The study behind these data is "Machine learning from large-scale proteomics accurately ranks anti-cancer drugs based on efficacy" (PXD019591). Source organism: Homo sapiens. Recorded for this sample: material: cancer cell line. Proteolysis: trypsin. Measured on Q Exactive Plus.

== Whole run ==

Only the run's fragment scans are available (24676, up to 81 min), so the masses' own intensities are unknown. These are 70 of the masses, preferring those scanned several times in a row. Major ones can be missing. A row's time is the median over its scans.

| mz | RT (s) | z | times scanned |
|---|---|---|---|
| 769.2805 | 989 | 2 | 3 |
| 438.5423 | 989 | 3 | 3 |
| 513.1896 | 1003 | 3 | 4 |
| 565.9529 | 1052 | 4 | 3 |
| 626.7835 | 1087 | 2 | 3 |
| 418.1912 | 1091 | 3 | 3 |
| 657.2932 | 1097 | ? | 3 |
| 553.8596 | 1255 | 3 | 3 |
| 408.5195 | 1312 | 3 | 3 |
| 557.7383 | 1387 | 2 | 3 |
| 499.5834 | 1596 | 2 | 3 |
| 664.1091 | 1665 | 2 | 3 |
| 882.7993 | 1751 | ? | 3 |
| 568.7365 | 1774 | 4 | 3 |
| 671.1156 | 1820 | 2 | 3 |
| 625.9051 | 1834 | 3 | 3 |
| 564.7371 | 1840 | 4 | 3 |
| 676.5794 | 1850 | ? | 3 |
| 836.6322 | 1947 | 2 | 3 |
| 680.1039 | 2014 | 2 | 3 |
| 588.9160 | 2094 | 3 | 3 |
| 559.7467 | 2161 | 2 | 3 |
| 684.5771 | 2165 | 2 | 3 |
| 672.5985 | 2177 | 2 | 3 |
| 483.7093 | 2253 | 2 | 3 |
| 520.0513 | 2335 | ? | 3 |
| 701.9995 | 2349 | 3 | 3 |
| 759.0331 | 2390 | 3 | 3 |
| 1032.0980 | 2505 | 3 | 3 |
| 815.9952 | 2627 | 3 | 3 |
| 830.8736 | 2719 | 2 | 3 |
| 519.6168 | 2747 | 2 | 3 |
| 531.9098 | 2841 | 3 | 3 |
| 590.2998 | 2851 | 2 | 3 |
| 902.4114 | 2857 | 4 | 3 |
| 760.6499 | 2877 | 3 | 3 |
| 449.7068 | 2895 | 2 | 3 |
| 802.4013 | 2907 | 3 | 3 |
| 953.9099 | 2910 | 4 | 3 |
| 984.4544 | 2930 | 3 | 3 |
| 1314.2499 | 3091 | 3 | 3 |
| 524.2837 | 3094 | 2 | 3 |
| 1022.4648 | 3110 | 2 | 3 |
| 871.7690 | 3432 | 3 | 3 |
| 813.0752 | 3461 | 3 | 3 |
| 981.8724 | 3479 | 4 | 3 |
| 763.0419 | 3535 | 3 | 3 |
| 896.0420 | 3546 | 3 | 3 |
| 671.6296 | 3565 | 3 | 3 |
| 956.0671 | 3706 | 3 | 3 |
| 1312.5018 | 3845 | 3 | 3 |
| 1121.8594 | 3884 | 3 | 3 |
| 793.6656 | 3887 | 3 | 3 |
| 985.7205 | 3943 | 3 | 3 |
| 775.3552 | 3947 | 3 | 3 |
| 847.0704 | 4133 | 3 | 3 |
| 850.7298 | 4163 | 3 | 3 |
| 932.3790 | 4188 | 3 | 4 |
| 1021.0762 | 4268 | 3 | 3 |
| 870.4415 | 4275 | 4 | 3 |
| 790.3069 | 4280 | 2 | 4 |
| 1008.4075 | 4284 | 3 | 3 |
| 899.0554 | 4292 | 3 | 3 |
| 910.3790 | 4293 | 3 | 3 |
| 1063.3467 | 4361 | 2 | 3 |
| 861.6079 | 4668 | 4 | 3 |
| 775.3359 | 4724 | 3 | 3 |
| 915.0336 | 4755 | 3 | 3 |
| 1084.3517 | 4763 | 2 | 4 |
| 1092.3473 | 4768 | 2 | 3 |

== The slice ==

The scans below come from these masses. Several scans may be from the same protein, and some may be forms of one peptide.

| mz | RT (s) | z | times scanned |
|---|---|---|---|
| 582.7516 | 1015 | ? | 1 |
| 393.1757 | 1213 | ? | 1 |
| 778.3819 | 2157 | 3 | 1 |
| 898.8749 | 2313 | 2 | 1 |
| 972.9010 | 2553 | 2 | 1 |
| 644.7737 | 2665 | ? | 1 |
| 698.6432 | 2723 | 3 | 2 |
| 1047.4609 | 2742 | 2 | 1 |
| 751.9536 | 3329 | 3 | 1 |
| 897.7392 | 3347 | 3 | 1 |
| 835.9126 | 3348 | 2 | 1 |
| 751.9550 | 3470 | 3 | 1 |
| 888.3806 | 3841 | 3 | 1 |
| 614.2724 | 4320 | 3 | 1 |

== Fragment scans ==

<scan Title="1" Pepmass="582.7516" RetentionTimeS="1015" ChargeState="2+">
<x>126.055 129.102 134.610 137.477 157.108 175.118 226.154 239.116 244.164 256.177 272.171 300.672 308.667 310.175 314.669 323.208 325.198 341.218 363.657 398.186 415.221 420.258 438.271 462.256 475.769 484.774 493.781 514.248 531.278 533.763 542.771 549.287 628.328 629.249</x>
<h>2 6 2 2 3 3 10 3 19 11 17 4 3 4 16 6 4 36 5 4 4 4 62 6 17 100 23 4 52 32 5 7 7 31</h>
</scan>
Likeliest peptide: RVS(ph)HS(ph)PPPK
Certainty: 0.99
Source protein: Serine/arginine repetitive matrix protein 1 (SRRM1, Q8IYB3)
Interpreted peaks: {"y4": 438.27, "y3": 341.22, "p-H3PO4++": 533.76, "b5-H3PO4": 629.25, "y2": 244.16, "b2": 256.18, "y2-H2O": 226.15, "y3-H2O": 323.21, "y1-H2O": 129.10, "b4-H3PO4": 462.26, "b6-H3PO4++": 363.66, "b3-H3PO4": 325.20, "y4-H2O": 420.26}

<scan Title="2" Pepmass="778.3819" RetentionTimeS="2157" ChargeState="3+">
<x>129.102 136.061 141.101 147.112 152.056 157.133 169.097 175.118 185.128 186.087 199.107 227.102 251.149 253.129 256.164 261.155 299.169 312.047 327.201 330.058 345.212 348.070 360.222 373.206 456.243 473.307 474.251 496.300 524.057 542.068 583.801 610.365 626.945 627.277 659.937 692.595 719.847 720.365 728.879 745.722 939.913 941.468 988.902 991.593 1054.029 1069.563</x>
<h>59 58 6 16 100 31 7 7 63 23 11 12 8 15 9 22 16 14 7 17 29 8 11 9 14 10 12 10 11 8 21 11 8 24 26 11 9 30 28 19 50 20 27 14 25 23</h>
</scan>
Likeliest peptide: KPSGLNGEASKS(ph)QEMVHLVNK
Certainty: 0.90
Source protein: CD44 antigen (CD44, P16070)
Interpreted peaks: {"y1-H2O": 129.10, "y20-H3PO4++": 1054.03, "b11": 1069.56, "y2": 261.16, "y10-H3PO4++": 583.80, "b10": 941.47, "p-H3PO4+++": 745.72, "b6++": 299.17, "y1": 147.11, "y3": 360.22, "y5": 610.37, "y4": 473.31, "int(LVN)": 327.20}

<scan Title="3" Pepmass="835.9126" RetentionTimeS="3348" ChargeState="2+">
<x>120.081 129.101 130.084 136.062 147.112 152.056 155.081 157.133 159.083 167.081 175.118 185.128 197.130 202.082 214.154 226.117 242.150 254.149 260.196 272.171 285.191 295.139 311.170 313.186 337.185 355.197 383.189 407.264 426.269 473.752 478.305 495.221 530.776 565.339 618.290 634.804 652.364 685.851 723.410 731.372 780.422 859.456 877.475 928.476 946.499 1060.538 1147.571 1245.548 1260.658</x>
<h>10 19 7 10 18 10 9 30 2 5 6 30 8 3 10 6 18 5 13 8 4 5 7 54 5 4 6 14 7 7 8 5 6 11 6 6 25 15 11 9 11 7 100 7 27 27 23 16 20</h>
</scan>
Likeliest peptide: ALQLSNS(ph)PGASSAFLK
Certainty: 0.99
Source protein: A-kinase anchor protein 13 (AKAP13, Q12802)
Interpreted peaks: {"y9": 877.48, "b3": 313.19, "a2": 157.13, "b2": 185.13, "y11-H3PO4": 1060.54, "y10-H3PO4": 946.50, "y6": 652.36, "y12-H3PO4": 1147.57, "y13-H3PO4": 1260.66, "y1-H2O": 129.10, "int(LQ)": 242.15, "y1": 147.11, "y12": 1245.55, "y3": 407.26, "y2": 260.20, "y8": 780.42, "int(LQ-CO)": 214.15, "Imm-F": 120.08, "int(PG)": 155.08, "y4": 478.31, "y1-NH3": 130.08, "b4": 426.27, "y10-H3PO4++": 473.75, "y9-H2O": 859.46, "int(PGA)": 226.12, "y11-H3PO4++": 530.78, "a3": 285.19, "int(SN)": 202.08}

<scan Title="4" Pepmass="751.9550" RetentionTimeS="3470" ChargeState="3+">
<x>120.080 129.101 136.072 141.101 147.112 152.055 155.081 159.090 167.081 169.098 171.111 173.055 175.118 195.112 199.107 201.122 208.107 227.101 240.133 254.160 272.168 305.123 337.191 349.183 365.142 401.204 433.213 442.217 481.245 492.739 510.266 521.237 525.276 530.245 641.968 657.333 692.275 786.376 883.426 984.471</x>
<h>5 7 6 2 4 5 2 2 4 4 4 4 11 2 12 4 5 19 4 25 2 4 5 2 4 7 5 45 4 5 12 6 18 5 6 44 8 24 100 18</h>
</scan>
Likeliest peptide: RPTS(ph)TS(ph)SS(ph)PETPEFSTFR
Certainty: 0.20
Not ruled out: RPT(ph)STS(ph)SS(ph)PETPEFSTFR, 0.20; RPT(ph)STSS(ph)S(ph)PETPEFSTFR, 0.10; RPTS(ph)TSS(ph)S(ph)PETPEFSTFR, 0.10
These differ only in where the modification sits.
Source protein: Protein HIDE1 (HIDE1, A8MVS5), if the peptide is right
Interpreted peaks (top candidate): {"y7": 883.43, "y7++": 442.22, "y5": 657.33, "b2": 254.16, "y6": 786.38, "int(PE)": 227.10, "y8": 984.47, "b5-H3PO4": 525.28, "y4": 510.27, "int(PT)": 199.11, "y1": 175.12, "b6-H3PO4": 692.28, "Imm-F": 120.08, "y8++": 492.74, "y7-H2O++": 433.21, "int(PT-CO)": 171.11}

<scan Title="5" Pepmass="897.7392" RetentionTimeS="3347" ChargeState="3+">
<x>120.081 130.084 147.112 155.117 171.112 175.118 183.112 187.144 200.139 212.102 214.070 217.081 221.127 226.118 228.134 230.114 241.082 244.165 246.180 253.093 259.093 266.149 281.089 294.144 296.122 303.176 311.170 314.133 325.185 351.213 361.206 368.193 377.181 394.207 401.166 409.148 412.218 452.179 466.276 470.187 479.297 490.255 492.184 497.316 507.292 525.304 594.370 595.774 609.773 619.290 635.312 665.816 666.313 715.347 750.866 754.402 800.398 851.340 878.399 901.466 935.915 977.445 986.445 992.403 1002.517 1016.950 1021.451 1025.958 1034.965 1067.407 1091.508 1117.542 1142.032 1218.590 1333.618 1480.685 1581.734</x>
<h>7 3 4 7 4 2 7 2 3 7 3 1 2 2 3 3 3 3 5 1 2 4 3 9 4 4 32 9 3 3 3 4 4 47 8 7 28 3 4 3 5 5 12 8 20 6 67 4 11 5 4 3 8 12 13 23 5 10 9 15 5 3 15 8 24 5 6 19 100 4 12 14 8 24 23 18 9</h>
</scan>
Likeliest peptide: S(ph)LQTLPTDSSTFDTDTFC(cam)PPRPK
Certainty: 0.99
Source protein: Mitochondrial dynamics protein MIEF1 (MIEF1, Q9NQG6)
Interpreted peaks: {"y18++": 1034.97, "y5": 594.37, "b3-H3PO4": 311.17, "b4-H3PO4": 412.22, "y10": 1218.59, "y8": 1002.52, "y6": 754.40, "y11": 1333.62, "y18-H2O++": 1025.96, "y12": 1480.69, "y17++": 986.45, "y7": 901.47, "y9": 1117.54, "y19++": 1091.51, "b4-H2O": 492.18, "y15++": 878.40, "y13": 1581.73, "int(PTD)": 314.13, "y4": 497.32, "int(PTDS)": 401.17, "y20++": 1142.03, "b2-H3PO4": 183.11, "int(QT-H2O)": 212.10, "b3": 409.15, "Imm-F": 120.08, "b5-H3PO4": 525.30, "y16++": 935.92, "y1": 147.11, "int(PTD-H2O)": 296.12, "y2": 244.17, "y1-NH3": 130.08, "int(PPR)": 351.21, "b2": 281.09, "int(QT)": 230.11, "int(TD)": 217.08, "a2": 253.09}

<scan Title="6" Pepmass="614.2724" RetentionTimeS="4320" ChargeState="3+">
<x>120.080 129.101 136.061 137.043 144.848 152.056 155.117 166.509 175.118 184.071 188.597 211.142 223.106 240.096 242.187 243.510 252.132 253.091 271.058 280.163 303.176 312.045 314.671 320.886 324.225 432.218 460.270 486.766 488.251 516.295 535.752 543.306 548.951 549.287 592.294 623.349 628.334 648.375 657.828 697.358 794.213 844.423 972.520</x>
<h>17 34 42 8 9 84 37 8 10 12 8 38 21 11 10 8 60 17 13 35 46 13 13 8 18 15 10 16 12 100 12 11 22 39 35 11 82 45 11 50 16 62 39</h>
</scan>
Likeliest peptide: S(ph)LS(ph)PLIKFS(ph)PVEQR
Certainty: 0.98
Source protein: HAUS augmin-like complex subunit 6 (HAUS6, Q7Z4H7)
Interpreted peaks: {"y5": 628.33, "y7-H3PO4": 844.42, "y11++": 697.36, "y2": 303.18, "y11-H3PO4++": 648.38, "y8-H3PO4": 972.52, "int(PL)": 211.14, "y9++": 592.29, "int(PLI)": 324.23, "Imm-F": 120.08, "a2": 253.09, "y8-H3PO4++": 486.77, "y3": 432.22, "y5++": 314.67, "y8++": 535.75, "y9-H3PO4++": 543.31, "y1": 175.12, "int(IK)": 242.19}

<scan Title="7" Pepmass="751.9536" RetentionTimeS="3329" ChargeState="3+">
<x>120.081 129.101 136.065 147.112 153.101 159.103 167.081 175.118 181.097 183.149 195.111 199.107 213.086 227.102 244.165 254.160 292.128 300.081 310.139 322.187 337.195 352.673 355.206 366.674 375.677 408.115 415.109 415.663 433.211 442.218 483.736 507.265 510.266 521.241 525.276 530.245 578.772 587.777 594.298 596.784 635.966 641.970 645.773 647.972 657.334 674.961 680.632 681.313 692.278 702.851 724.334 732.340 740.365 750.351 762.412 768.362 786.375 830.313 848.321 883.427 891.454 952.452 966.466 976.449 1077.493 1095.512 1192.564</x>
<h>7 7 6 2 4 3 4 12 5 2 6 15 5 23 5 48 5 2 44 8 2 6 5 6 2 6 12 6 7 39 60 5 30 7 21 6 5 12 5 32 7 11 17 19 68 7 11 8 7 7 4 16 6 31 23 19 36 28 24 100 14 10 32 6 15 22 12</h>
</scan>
Likeliest peptide: RPTS(ph)TSSS(ph)PET(ph)PEFSTFR
Certainty: 0.45
Not ruled out: RPTS(ph)TS(ph)SSPET(ph)PEFSTFR, 0.10; RPTST(ph)SSS(ph)PET(ph)PEFSTFR, 0.10; RPTSTS(ph)SS(ph)PET(ph)PEFSTFR, 0.10
These differ only in where the modification sits.
Source protein: Protein HIDE1 (HIDE1, A8MVS5), if the peptide is right
Interpreted peaks (top candidate): {"y7": 883.43, "y5": 657.33, "y8-H3PO4++": 483.74, "b2": 254.16, "y7++": 442.22, "y6": 786.38, "y8-H3PO4": 966.47, "y10-H3PO4++": 596.78, "y4": 510.27, "int(PE)": 227.10, "y9-H3PO4": 1095.51, "b5-H3PO4": 525.28, "y6-H2O": 768.36, "y10++": 645.77, "int(PT)": 199.11, "y10-H3PO4": 1192.56, "y1": 175.12, "y2": 322.19, "Imm-F": 120.08, "b6-H2O": 692.28, "y7-H2O++": 433.21, "int(PET(ph))": 408.12, "int(PT-H2O)": 181.10, "b3": 355.21, "b3-H2O": 337.20}

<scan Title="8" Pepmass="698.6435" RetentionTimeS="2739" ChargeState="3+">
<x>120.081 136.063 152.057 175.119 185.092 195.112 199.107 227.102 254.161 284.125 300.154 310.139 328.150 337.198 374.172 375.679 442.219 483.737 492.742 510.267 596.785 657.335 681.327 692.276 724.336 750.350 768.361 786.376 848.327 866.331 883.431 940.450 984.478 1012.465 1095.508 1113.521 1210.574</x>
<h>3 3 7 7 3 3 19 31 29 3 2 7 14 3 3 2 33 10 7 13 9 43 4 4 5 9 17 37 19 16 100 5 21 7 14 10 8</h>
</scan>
Likeliest peptide: RPT(ph)STSSSPETPEFSTFR
Certainty: 0.35
Not ruled out: RPTS(ph)TSSSPETPEFSTFR, 0.30; RPTSTS(ph)SSPETPEFSTFR, 0.15; RPTST(ph)SSSPETPEFSTFR, 0.10
These differ only in where the modification sits.
Source protein: Protein HIDE1 (HIDE1, A8MVS5)
Interpreted peaks (top candidate): {"y7": 883.43, "y5": 657.34, "y6": 786.38, "y7++": 442.22, "int(PE)": 227.10, "b2": 254.16, "y8": 984.48, "int(TP)": 199.11, "y6-H2O": 768.36, "int(PET)": 328.15, "y9-H2O": 1095.51, "y4": 510.27, "y9": 1113.52, "y8-H2O++": 483.74, "y10-H2O++": 596.79, "y10": 1210.57, "y8++": 492.74, "b10-H3PO4": 1012.47, "y1": 175.12, "int(PET-H2O)": 310.14, "b6-H2O": 692.28, "Imm-F": 120.08, "int(PEF)": 374.17, "b3-H3PO4": 337.20, "int(SP)": 185.09}

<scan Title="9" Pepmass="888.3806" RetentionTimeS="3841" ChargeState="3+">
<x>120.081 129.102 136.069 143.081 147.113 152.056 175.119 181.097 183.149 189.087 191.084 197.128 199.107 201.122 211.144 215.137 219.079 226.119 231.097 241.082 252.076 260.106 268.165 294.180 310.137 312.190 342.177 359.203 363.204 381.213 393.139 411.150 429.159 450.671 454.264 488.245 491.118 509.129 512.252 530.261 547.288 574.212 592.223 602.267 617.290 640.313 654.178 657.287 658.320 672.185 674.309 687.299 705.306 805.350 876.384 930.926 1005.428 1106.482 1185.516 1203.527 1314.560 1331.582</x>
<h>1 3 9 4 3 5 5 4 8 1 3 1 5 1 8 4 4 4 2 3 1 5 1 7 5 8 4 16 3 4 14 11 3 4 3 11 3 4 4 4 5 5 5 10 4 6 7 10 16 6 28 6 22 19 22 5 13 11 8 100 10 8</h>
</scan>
Likeliest peptide: EES(ph)TYLPLTSMQPTEAMGEEPSR
Certainty: 0.70
Not ruled out: EEST(ph)YLPLTSMQPTEAMGEEPSR, 0.25
These differ only in where the modification sits.
Source protein: Intercellular adhesion molecule 3 (ICAM3, P32942)
Interpreted peaks (top candidate): {"y11": 1203.53, "y6": 674.31, "b6-H3PO4": 705.31, "y8": 876.38, "y7": 805.35, "y3": 359.20, "int(PLTSMQ)": 658.32, "y9": 1005.43, "y10": 1106.48, "y4": 488.25, "y6-NH3": 657.29, "y12-NH3": 1314.56, "y11++": 602.27, "int(PLT)": 312.19, "y11-H2O": 1185.52, "y12": 1331.58, "int(LP)": 211.14, "int(LP-CO)": 183.15, "int(PLT-H2O)": 294.18, "b5-H2O": 672.19, "y17++": 930.93, "b5-H3PO4": 592.22, "int(MQ)": 260.11, "y1": 175.12, "int(PT)": 199.11, "int(LT)": 215.14, "y5": 617.29, "y3-NH3": 342.18, "b4-H2O": 509.13, "int(QP)": 226.12, "int(PT-H2O)": 181.10, "int(PLTSM)": 530.26, "int(SM)": 219.08, "b4-H3PO4": 429.16, "int(SM-CO)": 191.08, "b2-H2O": 241.08, "a2": 231.10, "int(LT-H2O)": 197.13, "int(TS)": 189.09}

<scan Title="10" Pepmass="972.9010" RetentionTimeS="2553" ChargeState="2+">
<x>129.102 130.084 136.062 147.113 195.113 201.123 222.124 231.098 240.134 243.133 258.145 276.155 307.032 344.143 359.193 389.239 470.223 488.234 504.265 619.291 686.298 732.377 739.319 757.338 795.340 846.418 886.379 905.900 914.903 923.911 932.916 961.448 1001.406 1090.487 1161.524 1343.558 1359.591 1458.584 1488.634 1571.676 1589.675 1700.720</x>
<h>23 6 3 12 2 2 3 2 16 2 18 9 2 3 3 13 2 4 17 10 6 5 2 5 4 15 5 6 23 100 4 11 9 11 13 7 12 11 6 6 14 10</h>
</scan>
Likeliest peptide: KETES(ph)EAEDNLDDLEK
Certainty: 0.99
Source protein: Serine/arginine repetitive matrix protein 1 (SRRM1, Q8IYB3)
Interpreted peaks: {"p-H3PO4++": 923.91, "y1-H2O": 129.10, "b2": 258.15, "y4": 504.27, "b2-H2O": 240.13, "y7": 846.42, "y14-H3PO4": 1589.68, "y10": 1161.52, "y3": 389.24, "y1": 147.11, "y12-H3PO4": 1359.59, "y8": 961.45, "b13-H3PO4": 1458.58, "y9": 1090.49, "y5": 619.29, "b15-H3PO4": 1700.72, "y2": 276.16, "b9-H3PO4": 1001.41, "b12-H3PO4": 1343.56, "b14-H3PO4": 1571.68, "y1-NH3": 130.08, "b6-H3PO4": 686.30, "y13-H3PO4": 1488.63, "b8-H3PO4": 886.38, "y6": 732.38, "b7-H3PO4": 757.34, "y14-H3PO4++": 795.34, "b4": 488.23, "b3": 359.19, "int(LDD)": 344.14, "b4-H2O": 470.22, "int(ET)": 231.10, "int(LE)": 243.13}

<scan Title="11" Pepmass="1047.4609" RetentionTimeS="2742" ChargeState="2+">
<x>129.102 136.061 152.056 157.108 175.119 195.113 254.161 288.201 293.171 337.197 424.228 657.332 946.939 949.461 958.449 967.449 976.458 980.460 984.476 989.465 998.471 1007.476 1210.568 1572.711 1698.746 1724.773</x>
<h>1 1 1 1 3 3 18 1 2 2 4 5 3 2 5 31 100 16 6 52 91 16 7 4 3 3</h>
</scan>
Likeliest peptide: RPT(ph)STSSSPETPEFSTFR
Certainty: 0.40
Not ruled out: RPTS(ph)TSSSPETPEFSTFR, 0.40; RPTSTSSS(ph)PETPEFSTFR, 0.05
These differ only in where the modification sits.
Source protein: Protein HIDE1 (HIDE1, A8MVS5)
Interpreted peaks (top candidate): {"p-H3PO4++": 998.47, "y8-NH3": 967.45, "b2": 254.16, "y10": 1210.57, "y8": 984.48, "y5": 657.33, "y14": 1572.71, "b4-H3PO4": 424.23, "y1": 175.12, "b3-H3PO4": 337.20, "y1-H2O": 157.11}

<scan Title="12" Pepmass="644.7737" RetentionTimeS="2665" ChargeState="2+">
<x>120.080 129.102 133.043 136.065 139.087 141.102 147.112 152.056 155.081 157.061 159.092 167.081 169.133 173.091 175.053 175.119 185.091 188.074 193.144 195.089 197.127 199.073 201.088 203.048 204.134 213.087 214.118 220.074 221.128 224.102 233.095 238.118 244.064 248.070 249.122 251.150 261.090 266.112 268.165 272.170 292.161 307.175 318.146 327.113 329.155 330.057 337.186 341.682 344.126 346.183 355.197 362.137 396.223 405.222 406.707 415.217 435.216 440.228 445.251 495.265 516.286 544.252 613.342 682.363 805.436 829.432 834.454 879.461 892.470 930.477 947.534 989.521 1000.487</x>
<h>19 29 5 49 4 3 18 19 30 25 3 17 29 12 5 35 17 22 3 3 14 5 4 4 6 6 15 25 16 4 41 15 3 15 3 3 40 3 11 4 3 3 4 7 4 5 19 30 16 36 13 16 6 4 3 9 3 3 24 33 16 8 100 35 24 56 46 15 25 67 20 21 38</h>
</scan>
Likeliest peptide: METFS(ph)PAVGNR
Certainty: 0.99
Source protein: HAUS augmin-like complex subunit 6 (HAUS6, Q7Z4H7)
Interpreted peaks: {"y6": 613.34, "y9-H3PO4": 930.48, "y8-H3PO4": 829.43, "a2": 233.10, "b2": 261.09, "y3": 346.18, "y1": 175.12, "y7-H3PO4": 682.36, "y7-H3PO4++": 341.68, "y4": 445.25, "Imm-F": 120.08, "b3": 362.14, "y5": 516.29, "b3-H2O": 344.13, "int(TF-CO)": 221.13, "int(PAV)": 268.17, "y8-H3PO4++": 415.22, "y3-NH3": 329.16, "int(TF)": 249.12, "y6++": 307.18}

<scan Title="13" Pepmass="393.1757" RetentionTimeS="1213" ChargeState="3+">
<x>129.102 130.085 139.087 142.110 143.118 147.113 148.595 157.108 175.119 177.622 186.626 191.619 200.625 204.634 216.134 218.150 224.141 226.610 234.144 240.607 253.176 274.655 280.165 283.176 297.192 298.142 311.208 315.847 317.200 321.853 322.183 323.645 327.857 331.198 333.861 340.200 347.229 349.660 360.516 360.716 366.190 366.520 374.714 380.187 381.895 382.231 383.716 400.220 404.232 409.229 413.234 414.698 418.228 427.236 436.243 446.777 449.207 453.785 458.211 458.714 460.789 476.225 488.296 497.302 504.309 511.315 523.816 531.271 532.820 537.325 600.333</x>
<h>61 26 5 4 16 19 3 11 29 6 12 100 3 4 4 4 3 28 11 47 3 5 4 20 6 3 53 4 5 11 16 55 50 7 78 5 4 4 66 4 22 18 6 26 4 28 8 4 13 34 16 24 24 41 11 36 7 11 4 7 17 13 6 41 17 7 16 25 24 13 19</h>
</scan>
Likeliest peptide: RRS(ph)PS(ph)LSSK
Certainty: 0.95
Source protein: Serine/arginine repetitive matrix protein 1 (SRRM1, Q8IYB3)
Interpreted peaks: {"b3-H3PO4++": 191.62, "p-H3PO4+++": 360.52, "y1-H2O": 129.10, "b5-H3PO4++": 323.65, "b3++": 240.61, "b3-H3PO4": 382.23, "b6-H3PO4++": 380.19, "y1-NH3": 130.09, "y6-H3PO4": 600.33, "y1": 147.11, "y2": 234.14, "b2++": 157.11, "y2-H2O": 216.13, "y6++": 349.66, "b2-NH3++": 148.60}

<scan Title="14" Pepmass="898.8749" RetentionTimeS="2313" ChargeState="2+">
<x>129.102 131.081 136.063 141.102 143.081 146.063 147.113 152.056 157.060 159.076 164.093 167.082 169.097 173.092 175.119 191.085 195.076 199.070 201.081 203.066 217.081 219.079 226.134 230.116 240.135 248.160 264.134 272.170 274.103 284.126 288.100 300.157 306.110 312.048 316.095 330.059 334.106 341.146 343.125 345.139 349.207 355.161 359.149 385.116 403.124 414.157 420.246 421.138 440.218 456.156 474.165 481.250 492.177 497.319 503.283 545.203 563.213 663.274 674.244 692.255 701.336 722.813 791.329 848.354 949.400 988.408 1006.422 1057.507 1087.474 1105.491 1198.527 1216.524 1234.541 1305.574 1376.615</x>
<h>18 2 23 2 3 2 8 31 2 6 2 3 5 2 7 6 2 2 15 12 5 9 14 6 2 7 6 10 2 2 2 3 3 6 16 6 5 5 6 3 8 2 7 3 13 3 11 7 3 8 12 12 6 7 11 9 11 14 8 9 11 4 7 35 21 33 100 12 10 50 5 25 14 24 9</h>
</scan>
Likeliest peptide: DSMSAAEVGTGQY(ph)ATTK
Certainty: 0.99
Source protein: a variant or close relative of Band 4.1-like protein 3 (EPB41L3, Q9Y2J2)
Interpreted peaks: {"b11": 1006.42, "y10": 1105.49, "b9": 848.35, "b11-H2O": 988.41, "y11-H2O": 1216.52, "y12": 1305.57, "b10": 949.40, "y1-H2O": 129.10, "b3-H2O": 316.10, "y11": 1234.54, "y5": 663.27, "b4-H2O": 403.12, "b2": 203.07, "b5-H2O": 474.17, "y4": 420.25, "b6": 563.21, "y10-H2O": 1087.47, "b7": 692.26, "int(SM)": 219.08, "y13": 1376.62, "b6-H2O": 545.20, "y1": 147.11, "y3": 349.21, "b7-H2O": 674.24, "b4": 421.14, "y2": 248.16, "b8": 791.33, "int(SA)": 159.08, "int(SAA)": 230.12, "int(SM-CO)": 191.09, "b5": 492.18, "b3": 334.11, "a3": 306.11, "int(AA)": 143.08, "int(AEV)": 300.16, "int(AT)": 173.09, "int(SA-CO)": 131.08}

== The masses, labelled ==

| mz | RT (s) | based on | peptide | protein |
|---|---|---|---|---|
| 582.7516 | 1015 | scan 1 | RVS(ph)HS(ph)PPPK | SRRM1 |
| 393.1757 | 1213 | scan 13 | RRS(ph)PS(ph)LSSK | SRRM1 |
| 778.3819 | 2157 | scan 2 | KPSGLNGEASKS(ph)QEMVHLVNK | CD44 |
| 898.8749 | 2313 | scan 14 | DSMSAAEVGTGQY(ph)ATTK | a variant or close relative of EPB41L3 |
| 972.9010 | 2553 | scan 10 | KETES(ph)EAEDNLDDLEK | SRRM1 |
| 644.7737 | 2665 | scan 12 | METFS(ph)PAVGNR | HAUS6 |
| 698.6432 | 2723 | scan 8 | RPT(ph)STSSSPETPEFSTFR (site uncertain) | HIDE1 |
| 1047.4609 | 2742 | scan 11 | RPT(ph)STSSSPETPEFSTFR (site uncertain) | HIDE1 |
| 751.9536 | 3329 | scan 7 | RPTS(ph)TSSS(ph)PET(ph)PEFSTFR (only a guess) | HIDE1, if the peptide is right |
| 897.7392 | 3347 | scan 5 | S(ph)LQTLPTDSSTFDTDTFC(cam)PPRPK | MIEF1 |
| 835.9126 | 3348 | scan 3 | ALQLSNS(ph)PGASSAFLK | AKAP13 |
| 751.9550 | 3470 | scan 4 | RPTS(ph)TS(ph)SS(ph)PETPEFSTFR (only a guess) | HIDE1, if the peptide is right |
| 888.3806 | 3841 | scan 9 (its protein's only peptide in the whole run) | EES(ph)TYLPLTSMQPTEAMGEEPSR (site uncertain) | ICAM3 (rests on one peptide) |
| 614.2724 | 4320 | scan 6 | S(ph)LS(ph)PLIKFS(ph)PVEQR | HAUS6 |

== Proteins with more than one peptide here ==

- Scans 1, 10 and 13: 3 peptides of Serine/arginine repetitive matrix protein 1 (SRRM1, Q8IYB3). These scans cover residues 634-642, 651-659 and 870-885 of its 904 residues.
- Scans 6 and 12: 2 peptides of HAUS augmin-like complex subunit 6 (HAUS6, Q7Z4H7). These scans cover residues 711-721 and 906-919 of its 955 residues.